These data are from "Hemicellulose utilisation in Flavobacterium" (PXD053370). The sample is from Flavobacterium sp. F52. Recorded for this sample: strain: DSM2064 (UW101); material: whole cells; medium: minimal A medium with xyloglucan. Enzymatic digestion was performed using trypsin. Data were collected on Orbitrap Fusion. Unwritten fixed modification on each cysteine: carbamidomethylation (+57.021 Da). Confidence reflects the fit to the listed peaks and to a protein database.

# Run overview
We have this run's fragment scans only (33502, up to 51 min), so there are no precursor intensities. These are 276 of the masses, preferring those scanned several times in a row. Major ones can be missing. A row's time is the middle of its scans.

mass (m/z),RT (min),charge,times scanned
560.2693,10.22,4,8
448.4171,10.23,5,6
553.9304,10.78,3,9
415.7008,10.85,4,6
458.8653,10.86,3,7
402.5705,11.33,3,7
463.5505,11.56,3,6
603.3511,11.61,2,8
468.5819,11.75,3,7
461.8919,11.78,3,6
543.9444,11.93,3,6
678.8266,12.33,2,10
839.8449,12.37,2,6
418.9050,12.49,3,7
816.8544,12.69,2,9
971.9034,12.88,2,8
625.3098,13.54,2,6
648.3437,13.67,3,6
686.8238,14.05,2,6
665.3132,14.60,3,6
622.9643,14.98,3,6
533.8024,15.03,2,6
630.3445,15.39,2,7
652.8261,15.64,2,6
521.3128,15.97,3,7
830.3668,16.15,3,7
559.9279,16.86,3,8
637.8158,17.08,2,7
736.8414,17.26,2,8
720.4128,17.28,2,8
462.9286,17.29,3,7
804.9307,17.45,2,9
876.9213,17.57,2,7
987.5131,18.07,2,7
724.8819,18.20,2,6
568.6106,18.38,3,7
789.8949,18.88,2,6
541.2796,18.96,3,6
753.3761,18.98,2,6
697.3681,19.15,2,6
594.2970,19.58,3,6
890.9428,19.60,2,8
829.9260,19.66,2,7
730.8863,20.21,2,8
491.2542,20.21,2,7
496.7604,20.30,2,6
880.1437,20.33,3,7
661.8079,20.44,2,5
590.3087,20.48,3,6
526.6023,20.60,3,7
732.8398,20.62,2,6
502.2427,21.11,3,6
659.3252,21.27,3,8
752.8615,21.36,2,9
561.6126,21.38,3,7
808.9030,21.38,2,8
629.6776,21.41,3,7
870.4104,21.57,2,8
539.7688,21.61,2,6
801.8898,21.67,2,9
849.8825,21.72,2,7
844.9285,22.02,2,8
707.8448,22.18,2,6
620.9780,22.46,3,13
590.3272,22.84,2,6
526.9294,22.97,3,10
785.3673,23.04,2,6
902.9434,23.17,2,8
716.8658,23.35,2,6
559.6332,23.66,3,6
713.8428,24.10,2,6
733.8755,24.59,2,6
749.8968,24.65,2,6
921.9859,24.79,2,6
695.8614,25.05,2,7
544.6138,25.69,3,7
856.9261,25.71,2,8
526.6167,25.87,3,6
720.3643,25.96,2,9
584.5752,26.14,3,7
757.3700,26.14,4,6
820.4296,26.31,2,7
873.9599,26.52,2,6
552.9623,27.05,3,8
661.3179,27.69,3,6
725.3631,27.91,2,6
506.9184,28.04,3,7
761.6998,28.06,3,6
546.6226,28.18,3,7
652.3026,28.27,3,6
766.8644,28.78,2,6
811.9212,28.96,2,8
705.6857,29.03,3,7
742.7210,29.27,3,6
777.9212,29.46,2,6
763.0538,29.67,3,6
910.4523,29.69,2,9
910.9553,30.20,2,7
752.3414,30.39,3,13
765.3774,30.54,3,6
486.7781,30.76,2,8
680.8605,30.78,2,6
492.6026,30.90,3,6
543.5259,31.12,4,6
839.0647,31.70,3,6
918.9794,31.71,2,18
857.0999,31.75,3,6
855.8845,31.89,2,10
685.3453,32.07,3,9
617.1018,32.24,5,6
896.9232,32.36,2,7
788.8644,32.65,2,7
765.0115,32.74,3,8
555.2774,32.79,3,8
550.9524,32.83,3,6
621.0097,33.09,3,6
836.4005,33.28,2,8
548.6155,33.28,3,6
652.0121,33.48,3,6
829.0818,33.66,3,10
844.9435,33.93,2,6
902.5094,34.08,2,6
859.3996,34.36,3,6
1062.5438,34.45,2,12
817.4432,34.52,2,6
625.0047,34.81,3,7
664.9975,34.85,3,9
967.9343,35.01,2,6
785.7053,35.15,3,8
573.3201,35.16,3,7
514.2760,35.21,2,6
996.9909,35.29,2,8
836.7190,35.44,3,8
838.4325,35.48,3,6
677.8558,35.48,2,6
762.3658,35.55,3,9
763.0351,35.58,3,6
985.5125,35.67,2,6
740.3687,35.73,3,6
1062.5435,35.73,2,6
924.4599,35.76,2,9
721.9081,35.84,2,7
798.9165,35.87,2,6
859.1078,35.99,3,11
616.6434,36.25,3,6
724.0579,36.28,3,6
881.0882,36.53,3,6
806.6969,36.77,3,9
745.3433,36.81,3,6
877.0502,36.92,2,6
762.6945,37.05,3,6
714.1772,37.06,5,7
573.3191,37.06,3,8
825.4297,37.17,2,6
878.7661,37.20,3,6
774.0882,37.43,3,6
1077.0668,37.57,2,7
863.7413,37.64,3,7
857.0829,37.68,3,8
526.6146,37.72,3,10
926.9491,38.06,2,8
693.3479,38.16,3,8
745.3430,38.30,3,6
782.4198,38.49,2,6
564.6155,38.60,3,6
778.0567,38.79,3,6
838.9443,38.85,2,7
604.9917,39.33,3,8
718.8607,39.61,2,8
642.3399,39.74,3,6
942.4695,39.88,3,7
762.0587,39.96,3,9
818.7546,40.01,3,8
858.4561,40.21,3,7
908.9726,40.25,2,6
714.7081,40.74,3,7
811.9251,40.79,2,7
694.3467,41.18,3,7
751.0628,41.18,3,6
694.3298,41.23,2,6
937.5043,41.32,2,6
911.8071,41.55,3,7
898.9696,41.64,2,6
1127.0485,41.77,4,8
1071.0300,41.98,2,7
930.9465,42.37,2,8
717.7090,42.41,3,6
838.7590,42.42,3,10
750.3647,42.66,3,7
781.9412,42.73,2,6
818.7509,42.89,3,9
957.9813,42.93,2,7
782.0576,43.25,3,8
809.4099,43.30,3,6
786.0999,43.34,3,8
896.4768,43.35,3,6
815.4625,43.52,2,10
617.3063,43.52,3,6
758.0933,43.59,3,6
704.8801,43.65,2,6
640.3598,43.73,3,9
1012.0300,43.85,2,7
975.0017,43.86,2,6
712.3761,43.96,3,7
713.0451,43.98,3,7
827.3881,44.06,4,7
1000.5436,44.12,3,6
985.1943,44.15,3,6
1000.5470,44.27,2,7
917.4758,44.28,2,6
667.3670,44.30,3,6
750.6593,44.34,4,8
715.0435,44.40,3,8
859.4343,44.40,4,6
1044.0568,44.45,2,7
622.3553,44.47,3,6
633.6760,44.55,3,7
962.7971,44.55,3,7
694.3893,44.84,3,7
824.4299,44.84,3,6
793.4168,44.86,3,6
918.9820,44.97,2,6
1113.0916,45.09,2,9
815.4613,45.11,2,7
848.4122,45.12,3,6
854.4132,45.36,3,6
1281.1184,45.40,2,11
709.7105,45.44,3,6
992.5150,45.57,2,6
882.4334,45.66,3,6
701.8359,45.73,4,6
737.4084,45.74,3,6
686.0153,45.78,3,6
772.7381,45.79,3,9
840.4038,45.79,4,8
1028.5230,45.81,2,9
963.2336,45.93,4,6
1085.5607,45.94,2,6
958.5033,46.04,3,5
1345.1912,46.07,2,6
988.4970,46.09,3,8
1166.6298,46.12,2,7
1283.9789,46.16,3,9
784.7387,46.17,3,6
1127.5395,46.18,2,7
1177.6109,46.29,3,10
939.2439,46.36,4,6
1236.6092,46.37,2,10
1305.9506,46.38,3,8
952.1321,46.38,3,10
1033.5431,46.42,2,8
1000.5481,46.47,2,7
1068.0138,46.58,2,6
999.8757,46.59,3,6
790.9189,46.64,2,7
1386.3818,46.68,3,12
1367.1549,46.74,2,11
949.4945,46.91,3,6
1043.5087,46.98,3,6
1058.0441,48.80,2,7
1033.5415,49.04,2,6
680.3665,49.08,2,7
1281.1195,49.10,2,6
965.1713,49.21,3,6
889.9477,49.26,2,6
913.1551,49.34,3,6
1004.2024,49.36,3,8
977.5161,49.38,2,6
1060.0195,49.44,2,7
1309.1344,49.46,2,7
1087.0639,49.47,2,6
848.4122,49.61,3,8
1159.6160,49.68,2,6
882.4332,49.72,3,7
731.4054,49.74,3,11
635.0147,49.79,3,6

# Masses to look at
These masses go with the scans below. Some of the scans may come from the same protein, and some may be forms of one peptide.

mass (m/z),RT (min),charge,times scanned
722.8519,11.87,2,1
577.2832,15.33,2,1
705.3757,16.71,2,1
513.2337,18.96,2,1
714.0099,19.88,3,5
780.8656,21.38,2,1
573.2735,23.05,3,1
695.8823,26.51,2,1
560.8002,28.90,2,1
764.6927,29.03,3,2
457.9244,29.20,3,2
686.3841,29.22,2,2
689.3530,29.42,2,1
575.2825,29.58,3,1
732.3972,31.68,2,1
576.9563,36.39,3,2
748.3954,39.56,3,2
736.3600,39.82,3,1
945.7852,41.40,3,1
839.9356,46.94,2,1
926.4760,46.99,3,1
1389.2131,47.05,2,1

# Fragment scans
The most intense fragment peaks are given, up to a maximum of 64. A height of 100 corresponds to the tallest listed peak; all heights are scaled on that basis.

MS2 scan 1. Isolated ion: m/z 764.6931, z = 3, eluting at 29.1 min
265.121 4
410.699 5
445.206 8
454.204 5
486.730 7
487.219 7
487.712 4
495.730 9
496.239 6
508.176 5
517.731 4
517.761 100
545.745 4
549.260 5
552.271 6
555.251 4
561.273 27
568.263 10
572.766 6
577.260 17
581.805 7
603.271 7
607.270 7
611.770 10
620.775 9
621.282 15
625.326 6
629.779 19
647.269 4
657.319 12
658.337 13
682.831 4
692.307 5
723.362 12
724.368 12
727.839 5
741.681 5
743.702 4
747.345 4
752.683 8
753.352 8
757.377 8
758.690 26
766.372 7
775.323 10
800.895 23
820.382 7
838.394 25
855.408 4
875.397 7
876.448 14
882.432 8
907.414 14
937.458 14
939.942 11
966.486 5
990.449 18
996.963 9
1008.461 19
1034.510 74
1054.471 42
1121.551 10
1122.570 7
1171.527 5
What each peak is: [(723.362, "y(6)"), (838.394, "y(7)"), (937.458, "y(8)"), (1034.510, "y(9)"), (517.761, "y(9)++"), (1121.551, "y(10)"), (561.273, "y(10)++"), (875.397, "y(15)++"), (657.319, "b(6)"), (820.382, "b(7)"), (410.699, "b(7)++"), (907.414, "b(8)"), (454.204, "b(8)++"), (1008.461, "b(9)"), (1171.527, "b(10)"), (629.779, "b(11)++"), (727.839, "b(13)++"), (552.271, "y(10)-H2O++"), (445.206, "b(8)-H2O++"), (990.449, "b(9)-H2O"), (495.730, "b(9)-H2O++"), (577.260, "b(10)-H2O++"), (620.775, "b(11)-H2O++"), (758.690, "p-H2O+++")]
Top hit: KAIDDNYSTYSPVDGYQDLK
ID confidence: confident, 99%

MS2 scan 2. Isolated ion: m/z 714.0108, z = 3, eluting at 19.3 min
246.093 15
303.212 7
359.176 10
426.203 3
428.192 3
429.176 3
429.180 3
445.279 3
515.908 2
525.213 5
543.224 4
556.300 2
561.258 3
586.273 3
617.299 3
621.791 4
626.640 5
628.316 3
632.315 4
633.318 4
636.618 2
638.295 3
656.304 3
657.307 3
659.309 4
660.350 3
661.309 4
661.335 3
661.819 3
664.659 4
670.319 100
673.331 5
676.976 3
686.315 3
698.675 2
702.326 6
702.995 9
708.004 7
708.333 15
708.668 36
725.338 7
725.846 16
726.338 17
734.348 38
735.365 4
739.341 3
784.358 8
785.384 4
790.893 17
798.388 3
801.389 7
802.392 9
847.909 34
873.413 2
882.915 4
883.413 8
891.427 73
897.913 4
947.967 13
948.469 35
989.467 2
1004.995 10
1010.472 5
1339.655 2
What each peak is: no assignments
Top hit: unknown

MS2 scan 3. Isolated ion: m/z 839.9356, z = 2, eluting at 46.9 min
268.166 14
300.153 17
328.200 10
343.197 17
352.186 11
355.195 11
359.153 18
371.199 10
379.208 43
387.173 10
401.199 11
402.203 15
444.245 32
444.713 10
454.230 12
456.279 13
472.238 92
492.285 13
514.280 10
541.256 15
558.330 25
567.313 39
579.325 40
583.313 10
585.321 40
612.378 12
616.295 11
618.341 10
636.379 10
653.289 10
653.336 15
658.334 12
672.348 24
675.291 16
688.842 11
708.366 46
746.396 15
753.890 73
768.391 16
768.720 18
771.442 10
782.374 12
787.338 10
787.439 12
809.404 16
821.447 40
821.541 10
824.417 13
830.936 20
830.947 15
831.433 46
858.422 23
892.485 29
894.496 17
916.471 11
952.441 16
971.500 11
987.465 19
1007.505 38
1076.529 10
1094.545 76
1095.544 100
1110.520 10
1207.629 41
What each peak is: [(379.208, "y(3)"), (492.285, "y(4)"), (579.325, "y(5)"), (708.366, "y(6)"), (821.447, "y(7)"), (892.485, "y(8)"), (1007.505, "y(9)"), (1094.545, "y(10)"), (1207.629, "y(11)"), (753.890, "y(14)++"), (343.197, "b(4)"), (472.238, "b(5)"), (585.321, "b(6)"), (672.348, "b(7)"), (858.422, "b(9)"), (971.500, "b(10)"), (1076.529, "y(10)-H2O"), (688.842, "y(13)-NH3++"), (268.166, "b(3)-H2O"), (454.230, "b(5)-H2O"), (567.313, "b(6)-H2O"), (444.245, "a(5)"), (830.936, "p-H2O++"), (300.153, "internal LGE"), (401.199, "internal TLGE"), (1095.544, "y(10) 13C")]
Top hit: ATLGEISDALESIFGR
ID confidence: confident, 99%

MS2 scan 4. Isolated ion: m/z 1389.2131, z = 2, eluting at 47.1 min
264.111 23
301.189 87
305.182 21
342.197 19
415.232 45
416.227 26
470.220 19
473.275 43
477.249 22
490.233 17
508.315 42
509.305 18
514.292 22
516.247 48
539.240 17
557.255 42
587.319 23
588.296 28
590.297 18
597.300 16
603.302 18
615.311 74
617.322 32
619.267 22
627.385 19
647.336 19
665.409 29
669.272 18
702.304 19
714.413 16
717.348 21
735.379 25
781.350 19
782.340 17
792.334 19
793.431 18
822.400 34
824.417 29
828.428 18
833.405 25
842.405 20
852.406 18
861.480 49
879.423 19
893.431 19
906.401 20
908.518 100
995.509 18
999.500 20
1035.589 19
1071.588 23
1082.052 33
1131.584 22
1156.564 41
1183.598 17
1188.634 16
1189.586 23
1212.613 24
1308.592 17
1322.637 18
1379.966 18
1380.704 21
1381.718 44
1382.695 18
What each peak is: [(508.315, "y(4)"), (908.518, "y(8)"), (1082.052, "y(19)++"), (1131.584, "y(20)++"), (516.247, "b(4)"), (615.311, "b(5)"), (597.300, "b(5)-H2O"), (587.319, "a(5)"), (1380.704, "p-NH3++"), (415.232, "internal IPFG")]
Top hit: SWLEVPENSDFPIQNIPFGVFLTK
ID confidence: possible, 60%
Competing matches: another sequence or form, possible, 40%
Looks chimeric with: DFQNYLNTFYFADELASFDPATGK (2+), giving y(3) 305.182, y(6) 588.296, b(6) 781.350, y(8) 822.400, y(9) 893.431

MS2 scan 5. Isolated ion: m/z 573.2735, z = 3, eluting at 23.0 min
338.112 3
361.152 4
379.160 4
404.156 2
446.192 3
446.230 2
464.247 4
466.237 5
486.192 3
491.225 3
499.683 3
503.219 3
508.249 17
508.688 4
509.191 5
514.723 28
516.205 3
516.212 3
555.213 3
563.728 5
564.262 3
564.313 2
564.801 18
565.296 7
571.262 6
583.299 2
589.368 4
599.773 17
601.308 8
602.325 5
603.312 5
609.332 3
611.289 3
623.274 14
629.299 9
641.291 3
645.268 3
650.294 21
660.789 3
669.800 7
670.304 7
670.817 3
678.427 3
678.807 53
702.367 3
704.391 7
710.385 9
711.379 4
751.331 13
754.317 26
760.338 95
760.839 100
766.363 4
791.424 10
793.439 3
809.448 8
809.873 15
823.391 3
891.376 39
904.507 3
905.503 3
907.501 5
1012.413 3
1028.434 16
What each peak is: [(508.249, "y(4)"), (623.274, "y(5)"), (754.317, "y(6)"), (891.376, "y(7)"), (446.192, "y(7)++"), (1028.434, "y(8)"), (514.723, "y(8)++"), (571.262, "y(9)++"), (599.773, "y(10)++"), (650.294, "y(11)++"), (678.807, "y(12)++"), (760.338, "y(13)++"), (809.873, "y(14)++"), (491.225, "y(4)-NH3"), (641.291, "y(11)-H2O++"), (669.800, "y(12)-H2O++"), (751.331, "y(13)-H2O++"), (379.160, "internal YGTG"), (670.304, "y(12)-H2O++ 13C"), (760.839, "y(13)++ 13C")]
Top hit: VVYGTGIHHMDFEGR
ID confidence: confident, 99%

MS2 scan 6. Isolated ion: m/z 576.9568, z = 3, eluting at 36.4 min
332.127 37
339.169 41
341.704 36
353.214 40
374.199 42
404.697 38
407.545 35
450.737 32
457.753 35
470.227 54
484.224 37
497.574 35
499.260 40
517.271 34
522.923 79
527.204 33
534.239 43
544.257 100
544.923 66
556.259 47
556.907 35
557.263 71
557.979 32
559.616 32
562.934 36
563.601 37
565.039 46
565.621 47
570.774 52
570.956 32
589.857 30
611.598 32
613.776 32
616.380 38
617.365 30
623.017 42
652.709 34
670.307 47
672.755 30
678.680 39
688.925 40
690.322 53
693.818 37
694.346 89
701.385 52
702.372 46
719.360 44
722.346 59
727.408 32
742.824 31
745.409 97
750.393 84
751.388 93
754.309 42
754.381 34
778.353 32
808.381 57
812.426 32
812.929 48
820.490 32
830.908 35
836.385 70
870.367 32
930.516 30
What each peak is: no assignments
Top hit: none found

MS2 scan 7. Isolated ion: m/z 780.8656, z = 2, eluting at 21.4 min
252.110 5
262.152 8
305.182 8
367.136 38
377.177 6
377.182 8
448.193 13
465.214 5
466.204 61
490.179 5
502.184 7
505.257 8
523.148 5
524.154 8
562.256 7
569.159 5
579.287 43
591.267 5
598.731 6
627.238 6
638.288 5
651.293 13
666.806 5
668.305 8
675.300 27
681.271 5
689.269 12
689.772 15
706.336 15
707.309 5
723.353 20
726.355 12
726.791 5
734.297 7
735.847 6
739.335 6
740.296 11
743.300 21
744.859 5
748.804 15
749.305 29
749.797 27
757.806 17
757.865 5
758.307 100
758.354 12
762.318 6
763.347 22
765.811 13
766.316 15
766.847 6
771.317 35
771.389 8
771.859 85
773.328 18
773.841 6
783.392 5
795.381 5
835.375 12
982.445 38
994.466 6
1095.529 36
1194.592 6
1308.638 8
What each peak is: [(305.182, "y(3)"), (505.257, "y(5)"), (706.336, "y(7)"), (835.375, "y(8)"), (982.445, "y(9)"), (1095.529, "y(10)"), (1194.592, "y(11)"), (1308.638, "y(12)"), (723.353, "y(13)++"), (367.136, "b(3)"), (466.204, "b(4)"), (579.287, "b(5)"), (726.355, "b(6)"), (448.193, "b(4)-H2O"), (562.256, "b(5)-NH3"), (771.859, "p-H2O++"), (252.110, "internal HN")]
Top hit: N(deam)HNVIFENSAEASK
ID confidence: probable, 95%

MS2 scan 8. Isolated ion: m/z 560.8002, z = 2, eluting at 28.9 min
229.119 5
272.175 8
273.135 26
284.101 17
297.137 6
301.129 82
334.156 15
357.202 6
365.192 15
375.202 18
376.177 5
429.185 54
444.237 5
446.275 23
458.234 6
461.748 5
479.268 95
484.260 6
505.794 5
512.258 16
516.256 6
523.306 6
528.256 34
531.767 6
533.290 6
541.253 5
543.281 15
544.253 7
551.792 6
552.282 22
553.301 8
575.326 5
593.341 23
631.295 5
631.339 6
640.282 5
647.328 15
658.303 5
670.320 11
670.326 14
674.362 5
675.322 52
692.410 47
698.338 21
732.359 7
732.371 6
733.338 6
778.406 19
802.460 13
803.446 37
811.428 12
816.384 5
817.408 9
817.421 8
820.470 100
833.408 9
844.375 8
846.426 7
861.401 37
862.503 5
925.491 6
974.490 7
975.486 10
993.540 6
What each peak is: [(446.275, "y(3)"), (593.341, "y(4)"), (692.410, "y(5)"), (820.470, "y(6)"), (479.268, "y(7)++"), (301.129, "b(2)"), (429.185, "b(3)"), (528.256, "b(4)"), (675.322, "b(5)"), (861.401, "b(6)"), (974.490, "b(7)"), (803.446, "y(6)-NH3"), (658.303, "b(5)-NH3"), (844.375, "b(6)-NH3"), (273.135, "a(2)"), (647.328, "a(5)"), (833.408, "a(6)"), (551.792, "p-H2O++"), (552.282, "p-NH3++"), (334.156, "internal FW"), (365.192, "internal HQV"), (375.202, "internal QVF"), (512.258, "internal HQVF")]
Top hit: YHQVFWIK
ID confidence: confident, 99%

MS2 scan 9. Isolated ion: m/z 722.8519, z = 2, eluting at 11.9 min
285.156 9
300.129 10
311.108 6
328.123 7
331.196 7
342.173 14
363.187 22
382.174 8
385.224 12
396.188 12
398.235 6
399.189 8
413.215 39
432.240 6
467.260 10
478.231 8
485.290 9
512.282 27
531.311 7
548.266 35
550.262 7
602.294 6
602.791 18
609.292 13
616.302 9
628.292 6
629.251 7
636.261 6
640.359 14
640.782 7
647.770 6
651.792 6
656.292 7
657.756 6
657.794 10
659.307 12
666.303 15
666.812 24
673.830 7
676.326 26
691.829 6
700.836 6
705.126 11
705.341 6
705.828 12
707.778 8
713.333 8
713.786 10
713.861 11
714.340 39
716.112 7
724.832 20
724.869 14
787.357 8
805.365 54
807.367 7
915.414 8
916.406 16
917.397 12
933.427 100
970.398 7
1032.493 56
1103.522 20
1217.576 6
What each peak is: [(363.187, "y(3)"), (548.266, "y(5)"), (676.326, "y(6)"), (805.365, "y(7)"), (933.427, "y(8)"), (1032.493, "y(9)"), (1103.522, "y(10)"), (1217.576, "y(11)"), (609.292, "y(11)++"), (666.303, "y(12)++"), (342.173, "b(3)"), (413.215, "b(4)"), (512.282, "b(5)"), (659.307, "y(6)-NH3"), (787.357, "y(7)-H2O"), (915.414, "y(8)-H2O"), (916.406, "y(8)-NH3"), (657.794, "y(12)-NH3++"), (396.188, "b(4)-NH3"), (714.340, "p-NH3++"), (285.156, "internal NAV"), (300.129, "internal NNA")]
Top hit: LNNAVQEQGQDTK
ID confidence: confident, 99%

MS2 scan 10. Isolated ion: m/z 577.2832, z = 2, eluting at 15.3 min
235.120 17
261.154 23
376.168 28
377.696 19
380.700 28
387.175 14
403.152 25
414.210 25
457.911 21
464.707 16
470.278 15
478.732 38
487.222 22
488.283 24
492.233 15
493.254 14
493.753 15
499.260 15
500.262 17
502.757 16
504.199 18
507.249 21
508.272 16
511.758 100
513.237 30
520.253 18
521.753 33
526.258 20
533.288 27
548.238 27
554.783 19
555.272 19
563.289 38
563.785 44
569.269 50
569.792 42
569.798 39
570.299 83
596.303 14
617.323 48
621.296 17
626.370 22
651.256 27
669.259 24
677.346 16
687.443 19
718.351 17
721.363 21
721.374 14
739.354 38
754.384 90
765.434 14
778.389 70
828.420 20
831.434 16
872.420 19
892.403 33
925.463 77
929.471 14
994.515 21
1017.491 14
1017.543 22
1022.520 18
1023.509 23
What each peak is: [(677.346, "y(6)"), (778.389, "y(7)"), (925.463, "y(8)"), (1022.520, "y(9)"), (511.758, "y(9)++"), (376.168, "b(3)"), (380.700, "y(7)-H2O++"), (502.757, "y(9)-H2O++")]
Top hit: MPFTSDEAKK
ID confidence: probable, 90%

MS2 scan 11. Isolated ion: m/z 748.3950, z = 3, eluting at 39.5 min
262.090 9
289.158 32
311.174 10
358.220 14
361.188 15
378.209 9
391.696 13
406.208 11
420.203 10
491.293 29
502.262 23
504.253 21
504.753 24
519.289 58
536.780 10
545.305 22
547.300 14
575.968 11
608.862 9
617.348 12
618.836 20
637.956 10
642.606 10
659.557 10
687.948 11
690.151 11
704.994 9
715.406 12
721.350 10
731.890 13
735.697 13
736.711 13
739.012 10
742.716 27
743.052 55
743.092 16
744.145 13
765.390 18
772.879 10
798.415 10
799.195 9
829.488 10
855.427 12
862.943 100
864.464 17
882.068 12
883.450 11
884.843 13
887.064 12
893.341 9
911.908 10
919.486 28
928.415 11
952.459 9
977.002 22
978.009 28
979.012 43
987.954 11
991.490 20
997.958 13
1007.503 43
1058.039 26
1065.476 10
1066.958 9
What each peak is: [(289.158, "y(2)"), (391.696, "y(6)++"), (420.203, "y(7)++"), (1007.503, "y(9)"), (504.253, "y(9)++"), (862.943, "y(15)++"), (919.486, "y(16)++"), (1058.039, "y(18)++"), (406.208, "b(3)"), (519.289, "b(4)"), (715.406, "b(6)"), (545.305, "b(9)++"), (618.836, "b(10)++"), (978.009, "b(17)++"), (502.262, "b(4)-NH3"), (378.209, "a(3)"), (491.293, "a(4)"), (742.716, "p-NH3+++"), (504.753, "y(9)++ 13C"), (743.052, "p-NH3+++ 13C")]
Top hit: KYNIPVIFNFPAGHIQDNR
ID confidence: confident, 99%

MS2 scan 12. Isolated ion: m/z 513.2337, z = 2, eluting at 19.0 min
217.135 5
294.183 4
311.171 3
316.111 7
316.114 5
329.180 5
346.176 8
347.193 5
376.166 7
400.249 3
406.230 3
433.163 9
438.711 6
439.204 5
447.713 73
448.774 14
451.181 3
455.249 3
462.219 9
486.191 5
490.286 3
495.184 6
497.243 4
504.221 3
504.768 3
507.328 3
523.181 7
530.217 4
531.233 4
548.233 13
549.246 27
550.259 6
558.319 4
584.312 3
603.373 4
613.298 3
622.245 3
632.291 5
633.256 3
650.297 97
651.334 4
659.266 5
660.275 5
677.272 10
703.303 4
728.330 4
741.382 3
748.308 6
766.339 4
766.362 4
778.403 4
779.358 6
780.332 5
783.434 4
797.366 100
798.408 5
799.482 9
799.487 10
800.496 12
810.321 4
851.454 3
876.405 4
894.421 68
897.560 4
Relative to scan 10, the neutral mass is about 128.10 Da lighter. Shared peaks include scan 10's b(3). Shifted by that mass, divided by the ion's charge: scan 10's y(6) to 549.246 (y(5) here), y(7) to 650.297 (y(6) here), y(8) to 797.366 (y(7) here), y(9) to 894.421 (y(8) here), y(9)++ to 447.713 (y(8)++ here).
What each peak is: [(347.193, "y(3)"), (462.219, "y(4)"), (549.246, "y(5)"), (650.297, "y(6)"), (797.366, "y(7)"), (894.421, "y(8)"), (447.713, "y(8)++"), (376.166, "b(3)"), (329.180, "y(3)-H2O"), (531.233, "y(5)-H2O"), (632.291, "y(6)-H2O"), (779.358, "y(7)-H2O"), (780.332, "y(7)-NH3"), (876.405, "y(8)-H2O"), (438.711, "y(8)-H2O++"), (439.204, "y(8)-NH3++"), (504.221, "p-H2O++"), (316.114, "internal DEA"), (346.176, "internal PFT"), (451.181, "internal FTSD"), (548.233, "internal PFTSD"), (677.272, "internal PFTSDE")]
Top hit: MPFTSDEAK
ID confidence: confident, 99%

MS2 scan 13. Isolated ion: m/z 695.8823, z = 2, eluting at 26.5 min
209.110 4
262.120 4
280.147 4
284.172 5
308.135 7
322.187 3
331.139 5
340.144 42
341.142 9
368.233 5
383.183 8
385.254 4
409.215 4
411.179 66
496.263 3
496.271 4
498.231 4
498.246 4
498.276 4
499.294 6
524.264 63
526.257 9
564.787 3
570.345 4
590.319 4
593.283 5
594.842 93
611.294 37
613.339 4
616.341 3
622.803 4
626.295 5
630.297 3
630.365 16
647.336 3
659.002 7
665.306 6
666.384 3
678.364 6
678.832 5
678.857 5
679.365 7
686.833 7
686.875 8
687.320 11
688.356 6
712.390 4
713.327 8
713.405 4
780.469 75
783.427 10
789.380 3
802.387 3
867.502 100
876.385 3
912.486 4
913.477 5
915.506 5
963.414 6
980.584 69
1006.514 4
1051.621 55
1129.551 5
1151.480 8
What each peak is: [(385.254, "y(3)"), (499.294, "y(4)"), (780.469, "y(7)"), (867.502, "y(8)"), (980.584, "y(9)"), (1051.621, "y(10)"), (594.842, "y(11)++"), (630.365, "y(12)++"), (340.144, "b(3)"), (411.179, "b(4)"), (524.264, "b(5)"), (611.294, "b(6)"), (1006.514, "b(10)"), (666.384, "y(6)-NH3"), (593.283, "b(6)-H2O"), (383.183, "a(4)"), (496.271, "a(5)"), (686.875, "p-H2O++"), (322.187, "internal HAI"), (409.215, "internal HAIS")]
Top hit: MAHAISPIANPLR
ID confidence: confident, 99%

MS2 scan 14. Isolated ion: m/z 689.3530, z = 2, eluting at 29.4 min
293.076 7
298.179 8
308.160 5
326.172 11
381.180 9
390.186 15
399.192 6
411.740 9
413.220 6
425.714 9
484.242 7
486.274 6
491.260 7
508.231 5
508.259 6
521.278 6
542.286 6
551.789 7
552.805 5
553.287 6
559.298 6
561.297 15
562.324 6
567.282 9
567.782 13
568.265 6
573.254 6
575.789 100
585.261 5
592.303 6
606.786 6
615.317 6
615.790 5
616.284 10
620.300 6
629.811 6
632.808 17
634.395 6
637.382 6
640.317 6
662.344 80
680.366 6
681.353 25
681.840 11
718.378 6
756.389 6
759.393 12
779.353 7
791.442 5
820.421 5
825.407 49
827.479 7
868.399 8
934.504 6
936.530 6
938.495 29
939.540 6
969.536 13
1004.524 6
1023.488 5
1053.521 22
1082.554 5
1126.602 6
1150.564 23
What each peak is: [(561.297, "y(5)"), (662.344, "y(6)"), (825.407, "y(7)"), (938.495, "y(8)"), (1053.521, "y(9)"), (1150.564, "y(10)"), (575.789, "y(10)++"), (632.808, "y(11)++"), (553.287, "b(5)"), (567.282, "y(10)-NH3++"), (308.160, "b(3)-NH3"), (326.172, "internal PDL")]
Top hit: INPDLYTSGLER
ID confidence: confident, 99%

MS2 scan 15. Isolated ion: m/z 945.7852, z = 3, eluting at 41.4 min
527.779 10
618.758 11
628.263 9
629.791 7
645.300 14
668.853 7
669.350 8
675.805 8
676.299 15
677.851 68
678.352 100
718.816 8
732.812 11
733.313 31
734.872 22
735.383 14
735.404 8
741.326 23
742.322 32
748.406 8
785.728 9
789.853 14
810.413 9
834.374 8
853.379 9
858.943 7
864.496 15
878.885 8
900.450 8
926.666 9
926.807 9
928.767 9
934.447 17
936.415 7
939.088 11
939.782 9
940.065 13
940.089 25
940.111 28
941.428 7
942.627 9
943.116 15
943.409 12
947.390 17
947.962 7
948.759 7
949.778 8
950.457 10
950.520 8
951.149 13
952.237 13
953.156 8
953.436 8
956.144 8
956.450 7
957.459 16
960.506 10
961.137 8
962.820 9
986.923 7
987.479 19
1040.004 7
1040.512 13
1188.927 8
What each peak is: [(950.520, "y(8)"), (677.851, "y(12)++"), (734.872, "y(13)++"), (900.450, "y(16)++"), (957.459, "y(17)++"), (645.300, "b(5)"), (741.326, "b(12)++"), (789.853, "b(13)++"), (943.409, "b(16)++"), (986.923, "b(17)++"), (668.853, "y(12)-H2O++"), (628.263, "b(5)-NH3"), (742.322, "b(6)-NH3"), (618.758, "b(10)-H2O++"), (732.812, "b(12)-NH3++"), (939.782, "p-H2O+++"), (940.111, "p-NH3+++"), (669.350, "y(12)-H2O++ 13C"), (678.352, "y(12)++ 13C")]
Top hit: SNKWENYNMSLNPGSYSTLDFVIR
ID confidence: probable, 90%

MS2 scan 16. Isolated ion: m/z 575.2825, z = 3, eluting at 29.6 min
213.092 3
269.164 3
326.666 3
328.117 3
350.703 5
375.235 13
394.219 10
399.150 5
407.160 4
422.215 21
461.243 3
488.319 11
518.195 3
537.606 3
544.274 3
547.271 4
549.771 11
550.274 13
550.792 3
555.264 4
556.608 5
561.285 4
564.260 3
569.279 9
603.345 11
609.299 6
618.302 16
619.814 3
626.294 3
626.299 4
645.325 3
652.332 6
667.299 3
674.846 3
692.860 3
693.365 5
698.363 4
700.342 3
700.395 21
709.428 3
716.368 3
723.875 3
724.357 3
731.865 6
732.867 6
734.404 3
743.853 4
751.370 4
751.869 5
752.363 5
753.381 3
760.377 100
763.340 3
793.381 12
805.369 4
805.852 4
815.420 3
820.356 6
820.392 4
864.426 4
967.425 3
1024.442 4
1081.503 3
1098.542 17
What each peak is: [(375.235, "y(3)"), (488.319, "y(4)"), (603.345, "y(5)"), (700.395, "y(6)"), (350.703, "y(6)++"), (815.420, "y(7)"), (1098.542, "y(10)"), (549.771, "y(10)++"), (618.302, "y(11)++"), (674.846, "y(12)++"), (731.865, "y(13)++"), (760.377, "y(14)++"), (626.299, "b(6)"), (1024.442, "b(10)"), (1081.503, "y(10)-NH3"), (609.299, "y(11)-H2O++"), (751.370, "y(14)-H2O++"), (751.869, "y(14)-NH3++"), (763.340, "b(8)-NH3"), (569.279, "p-H2O+++"), (399.150, "internal PGED"), (422.215, "internal GNIH"), (550.274, "y(10)++ 13C")]
Top hit: GFGNIHPGEDPDLSIR
ID confidence: confident, 99%

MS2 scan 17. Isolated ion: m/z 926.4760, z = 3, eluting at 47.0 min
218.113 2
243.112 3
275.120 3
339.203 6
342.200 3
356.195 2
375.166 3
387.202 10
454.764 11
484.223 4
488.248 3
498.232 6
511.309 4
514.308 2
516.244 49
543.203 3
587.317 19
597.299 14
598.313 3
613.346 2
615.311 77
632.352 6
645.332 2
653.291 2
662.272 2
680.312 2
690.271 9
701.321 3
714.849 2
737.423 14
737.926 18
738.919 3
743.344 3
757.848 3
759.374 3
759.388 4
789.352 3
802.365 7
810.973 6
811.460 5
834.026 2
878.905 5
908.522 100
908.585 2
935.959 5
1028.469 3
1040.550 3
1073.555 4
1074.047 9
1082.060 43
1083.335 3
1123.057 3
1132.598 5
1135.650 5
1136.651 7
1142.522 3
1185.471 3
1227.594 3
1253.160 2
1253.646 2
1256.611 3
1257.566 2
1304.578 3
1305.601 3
What each peak is: [(811.460, "y(7)"), (908.522, "y(8)"), (454.764, "y(8)++"), (511.309, "y(9)++"), (1135.650, "y(10)"), (632.352, "y(11)++"), (737.423, "y(13)++"), (1082.060, "y(19)++"), (387.202, "b(3)"), (516.244, "b(4)"), (615.311, "b(5)"), (1304.578, "b(11)"), (1073.555, "y(19)-NH3++"), (498.232, "b(4)-H2O"), (597.299, "b(5)-H2O"), (488.248, "a(4)"), (587.317, "a(5)"), (339.203, "internal PIQ"), (342.200, "internal LEV"), (543.203, "internal PENSD"), (690.271, "internal PENSDF"), (737.926, "y(13)++ 13C"), (1074.047, "y(19)-NH3++ 13C"), (1136.651, "y(10) 13C")]
Top hit: SWLEVPENSDFPIQNIPFGVFLTK
ID confidence: probable, 90%

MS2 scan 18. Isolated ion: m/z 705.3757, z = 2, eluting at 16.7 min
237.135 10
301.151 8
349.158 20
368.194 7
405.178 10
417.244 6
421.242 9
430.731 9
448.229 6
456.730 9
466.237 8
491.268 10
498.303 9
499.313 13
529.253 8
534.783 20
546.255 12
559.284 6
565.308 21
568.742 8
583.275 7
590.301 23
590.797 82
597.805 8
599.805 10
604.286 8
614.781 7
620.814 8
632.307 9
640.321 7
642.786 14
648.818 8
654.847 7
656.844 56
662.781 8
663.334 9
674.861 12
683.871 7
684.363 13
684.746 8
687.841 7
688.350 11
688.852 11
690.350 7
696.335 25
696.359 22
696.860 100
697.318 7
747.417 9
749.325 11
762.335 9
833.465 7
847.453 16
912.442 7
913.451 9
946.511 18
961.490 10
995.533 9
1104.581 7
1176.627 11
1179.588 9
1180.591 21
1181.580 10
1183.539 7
What each peak is: [(912.442, "y(7)"), (456.730, "y(7)++"), (534.783, "y(8)++"), (498.303, "b(4)"), (1104.581, "b(9)"), (1179.588, "y(9)-H2O"), (1180.591, "y(9)-NH3"), (590.301, "y(9)-H2O++"), (590.797, "y(9)-NH3++"), (640.321, "y(10)-NH3++"), (696.860, "p-NH3++")]
Top hit: IVERPQHMLMR
ID confidence: probable, 90%

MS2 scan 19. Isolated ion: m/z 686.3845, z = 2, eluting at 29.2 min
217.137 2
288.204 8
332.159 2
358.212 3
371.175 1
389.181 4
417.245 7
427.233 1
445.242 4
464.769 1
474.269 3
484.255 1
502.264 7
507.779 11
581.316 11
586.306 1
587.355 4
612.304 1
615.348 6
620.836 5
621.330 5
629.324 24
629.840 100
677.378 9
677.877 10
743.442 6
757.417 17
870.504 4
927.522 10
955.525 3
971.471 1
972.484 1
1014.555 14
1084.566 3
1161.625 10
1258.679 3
What each peak is: [(288.204, "y(2)"), (417.245, "y(3)"), (629.324, "y(5)"), (757.417, "y(6)"), (870.504, "y(7)"), (927.522, "y(8)"), (1014.555, "y(9)"), (507.779, "y(9)++"), (1161.625, "y(10)"), (581.316, "y(10)++"), (1258.679, "y(11)"), (629.840, "y(11)++"), (358.212, "b(3)"), (445.242, "b(4)"), (502.264, "b(5)"), (615.348, "b(6)"), (743.442, "b(7)"), (955.525, "b(9)"), (1084.566, "b(10)"), (612.304, "y(5)-NH3"), (620.836, "y(11)-H2O++"), (621.330, "y(11)-NH3++"), (427.233, "b(4)-H2O"), (484.255, "b(5)-H2O"), (474.269, "a(5)"), (587.355, "a(6)"), (677.378, "p-H2O++"), (677.877, "p-NH3++"), (332.159, "internal PFS"), (389.181, "internal PFSG")]
Top hit: IPFSGIKPDEIR
ID confidence: confident, 99%

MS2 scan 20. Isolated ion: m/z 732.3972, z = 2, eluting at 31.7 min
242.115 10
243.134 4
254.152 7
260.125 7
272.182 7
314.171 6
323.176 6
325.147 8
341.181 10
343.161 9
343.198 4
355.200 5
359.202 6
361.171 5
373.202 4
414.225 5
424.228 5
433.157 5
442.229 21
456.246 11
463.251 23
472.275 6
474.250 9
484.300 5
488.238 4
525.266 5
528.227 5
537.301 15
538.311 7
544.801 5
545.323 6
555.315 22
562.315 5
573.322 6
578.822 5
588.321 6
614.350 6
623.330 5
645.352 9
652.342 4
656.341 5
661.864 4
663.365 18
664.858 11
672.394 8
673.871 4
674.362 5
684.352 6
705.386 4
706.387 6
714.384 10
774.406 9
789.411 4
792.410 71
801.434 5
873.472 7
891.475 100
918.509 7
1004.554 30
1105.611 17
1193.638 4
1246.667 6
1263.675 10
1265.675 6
What each peak is: [(463.251, "y(5)"), (562.315, "y(6)"), (663.365, "y(7)"), (792.410, "y(8)"), (891.475, "y(9)"), (1004.554, "y(10)"), (1105.611, "y(11)"), (1263.675, "y(13)"), (573.322, "b(6)"), (672.394, "b(7)"), (801.434, "b(8)"), (645.352, "y(7)-H2O"), (323.176, "y(7)-H2O++"), (774.406, "y(8)-H2O"), (873.472, "y(9)-H2O"), (544.801, "y(11)-NH3++"), (1246.667, "y(13)-NH3"), (623.330, "y(13)-H2O++"), (673.871, "y(14)-H2O++"), (674.362, "y(14)-NH3++"), (254.152, "b(3)-H2O"), (341.181, "b(4)-H2O"), (442.229, "b(5)-H2O"), (555.315, "b(6)-H2O"), (242.115, "internal TAS-H2O"), (260.125, "internal TAS"), (361.171, "internal TAST")]
Top hit: VTASTIVETVSATGK
ID confidence: confident, 99%

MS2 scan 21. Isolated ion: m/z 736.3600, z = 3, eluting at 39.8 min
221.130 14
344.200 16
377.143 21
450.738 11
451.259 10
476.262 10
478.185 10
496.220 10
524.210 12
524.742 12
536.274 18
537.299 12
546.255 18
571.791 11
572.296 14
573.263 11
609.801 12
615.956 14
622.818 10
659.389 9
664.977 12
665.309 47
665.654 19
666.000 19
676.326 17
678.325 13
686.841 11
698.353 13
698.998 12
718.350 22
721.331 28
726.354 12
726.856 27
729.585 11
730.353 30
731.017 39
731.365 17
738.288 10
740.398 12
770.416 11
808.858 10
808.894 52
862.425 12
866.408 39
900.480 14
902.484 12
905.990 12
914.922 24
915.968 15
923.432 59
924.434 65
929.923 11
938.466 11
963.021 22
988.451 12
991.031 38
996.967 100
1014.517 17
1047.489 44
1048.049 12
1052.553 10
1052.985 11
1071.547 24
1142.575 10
What each peak is: [(537.299, "y(4)"), (900.480, "y(7)"), (450.738, "y(7)++"), (1014.517, "y(8)"), (1071.547, "y(9)"), (536.274, "y(9)++"), (1142.575, "y(10)"), (571.791, "y(10)++"), (686.841, "y(12)++"), (808.894, "y(14)++"), (866.408, "y(15)++"), (923.432, "y(16)++"), (615.956, "y(16)+++"), (996.967, "y(17)++"), (664.977, "y(17)+++"), (1047.489, "y(18)++"), (678.325, "y(12)-NH3++"), (726.354, "y(13)-H2O++"), (726.856, "y(13)-NH3++"), (914.922, "y(16)-NH3++"), (988.451, "y(17)-NH3++"), (573.263, "b(5)-H2O"), (730.353, "p-H2O+++"), (377.143, "internal FND"), (524.210, "internal FNDF"), (572.296, "y(10)++ 13C")]
Top hit: LTFNDFPETAGNYSIFDKK
ID confidence: confident, 99%

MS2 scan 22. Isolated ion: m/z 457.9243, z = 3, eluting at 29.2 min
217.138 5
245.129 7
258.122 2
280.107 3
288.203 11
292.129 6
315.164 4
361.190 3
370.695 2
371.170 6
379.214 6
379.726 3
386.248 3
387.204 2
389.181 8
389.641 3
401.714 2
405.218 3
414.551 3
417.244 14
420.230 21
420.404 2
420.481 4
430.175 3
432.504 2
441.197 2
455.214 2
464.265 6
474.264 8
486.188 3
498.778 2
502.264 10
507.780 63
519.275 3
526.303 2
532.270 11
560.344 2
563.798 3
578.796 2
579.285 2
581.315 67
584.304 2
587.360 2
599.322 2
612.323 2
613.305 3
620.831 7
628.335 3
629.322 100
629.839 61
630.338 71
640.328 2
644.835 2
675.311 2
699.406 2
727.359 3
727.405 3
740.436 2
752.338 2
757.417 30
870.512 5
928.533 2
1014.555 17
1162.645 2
Same neutral mass as scan 19, at another charge and at about the same time. Shared peaks include that scan's y(3), y(5), y(6), y(7), y(9), y(9)++, y(10)++ and y(11)++.
What each peak is: [(288.203, "y(2)"), (417.244, "y(3)"), (532.270, "y(4)"), (629.322, "y(5)"), (315.164, "y(5)++"), (757.417, "y(6)"), (379.214, "y(6)++"), (870.512, "y(7)"), (464.265, "y(8)++"), (1014.555, "y(9)"), (507.780, "y(9)++"), (581.315, "y(10)++"), (629.839, "y(11)++"), (420.230, "y(11)+++"), (502.264, "b(5)"), (599.322, "b(11)++"), (258.122, "y(4)-NH3++"), (370.695, "y(6)-NH3++"), (498.778, "y(9)-H2O++"), (620.831, "y(11)-H2O++"), (245.129, "internal PF"), (292.129, "internal FSG"), (389.181, "internal PFSG"), (455.214, "internal PDEI"), (630.338, "y(11)++ 13C")]
Top hit: IPFSGIKPDEIR
ID confidence: confident, 99%

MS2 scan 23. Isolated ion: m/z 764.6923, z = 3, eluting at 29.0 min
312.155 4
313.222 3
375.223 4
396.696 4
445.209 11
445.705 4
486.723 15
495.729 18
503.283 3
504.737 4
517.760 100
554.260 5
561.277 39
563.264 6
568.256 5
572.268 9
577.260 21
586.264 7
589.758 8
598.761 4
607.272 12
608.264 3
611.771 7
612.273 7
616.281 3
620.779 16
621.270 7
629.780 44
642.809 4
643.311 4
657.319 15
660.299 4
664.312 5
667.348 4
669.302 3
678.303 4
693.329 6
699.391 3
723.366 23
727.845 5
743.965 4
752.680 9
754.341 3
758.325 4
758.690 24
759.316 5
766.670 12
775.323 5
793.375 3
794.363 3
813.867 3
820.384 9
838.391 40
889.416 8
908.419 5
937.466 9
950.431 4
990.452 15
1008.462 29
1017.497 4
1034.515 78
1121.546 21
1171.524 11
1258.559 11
The same precursor as scan 1 and at about the same time. The peaks in common include that scan's b(13)++, y(6), y(7), y(8), y(9), y(9)++, y(10) and y(10)++.
What each peak is: [(375.223, "y(3)"), (503.283, "y(4)"), (723.366, "y(6)"), (838.391, "y(7)"), (937.466, "y(8)"), (1034.515, "y(9)"), (517.760, "y(9)++"), (1121.546, "y(10)"), (561.277, "y(10)++"), (642.809, "y(11)++"), (693.329, "y(12)++"), (313.222, "b(3)"), (657.319, "b(6)"), (820.384, "b(7)"), (1008.462, "b(9)"), (504.737, "b(9)++"), (1171.524, "b(10)"), (586.264, "b(10)++"), (1258.559, "b(11)"), (629.780, "b(11)++"), (678.303, "b(12)++"), (727.845, "b(13)++"), (813.867, "b(15)++"), (1017.497, "y(9)-NH3"), (889.416, "b(8)-H2O"), (445.209, "b(8)-H2O++"), (990.452, "b(9)-H2O"), (495.729, "b(9)-H2O++"), (577.260, "b(10)-H2O++"), (620.779, "b(11)-H2O++"), (621.270, "b(11)-NH3++"), (669.302, "b(12)-H2O++"), (950.431, "b(17)-H2O++"), (758.690, "p-H2O+++"), (312.155, "internal PVD"), (660.299, "internal PVDGYQ"), (643.311, "y(11)++ 13C")]
Top hit: KAIDDNYSTYSPVDGYQDLK
ID confidence: confident, 99%

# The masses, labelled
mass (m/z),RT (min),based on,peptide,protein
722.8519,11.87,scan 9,LNNAVQEQGQDTK,-
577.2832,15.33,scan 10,MPFTSDEAKK,nrdA
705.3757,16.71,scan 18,IVERPQHMLMR,nrdA
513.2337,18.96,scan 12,MPFTSDEAK,nrdA
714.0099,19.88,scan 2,not assigned,-
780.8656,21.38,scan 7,N(deam)HNVIFENSAEASK,-
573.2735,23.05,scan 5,VVYGTGIHHMDFEGR,-
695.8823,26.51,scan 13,MAHAISPIANPLR,-
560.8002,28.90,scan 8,YHQVFWIK,-
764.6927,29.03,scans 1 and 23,KAIDDNYSTYSPVDGYQDLK,-
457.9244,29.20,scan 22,IPFSGIKPDEIR,-
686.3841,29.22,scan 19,IPFSGIKPDEIR,-
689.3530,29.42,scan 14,INPDLYTSGLER,RND family efflux transporter MFP subunit (A0A444VTX6)
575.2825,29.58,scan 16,GFGNIHPGEDPDLSIR,"GalNAc(5)-diNAcBac-PP-undecaprenol beta-1,3-glucosyltransferase (A0AAC9D643)"
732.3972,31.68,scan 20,VTASTIVETVSATGK,RND family efflux transporter MFP subunit (A0A444VTX6)
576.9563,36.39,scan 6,not assigned,-
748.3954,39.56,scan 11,KYNIPVIFNFPAGHIQDNR,-
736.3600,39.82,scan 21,LTFNDFPETAGNYSIFDKK,-
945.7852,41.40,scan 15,SNKWENYNMSLNPGSYSTLDFVIR,-
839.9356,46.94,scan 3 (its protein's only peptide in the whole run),ATLGEISDALESIFGR,mutB (rests on one peptide)
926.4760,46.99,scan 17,SWLEVPENSDFPIQNIPFGVFLTK,-
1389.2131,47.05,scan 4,SWLEVPENSDFPIQNIPFGVFLTK (uncertain),-

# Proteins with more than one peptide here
- Scans 10, 12 and 18: 3 peptides of Ribonucleoside-diphosphate reductase (nrdA, A0AAC9D1U4, Flavobacterium anhuiense). These scans cover residues 162-172 and 515-524 of its 797 residues.
- Scans 14 and 20: 2 peptides of RND family efflux transporter MFP subunit (NU08_4029, A0A444VTX6, Flavobacterium anhuiense). These scans cover residues 43-57 and 94-105 of its 430 residues.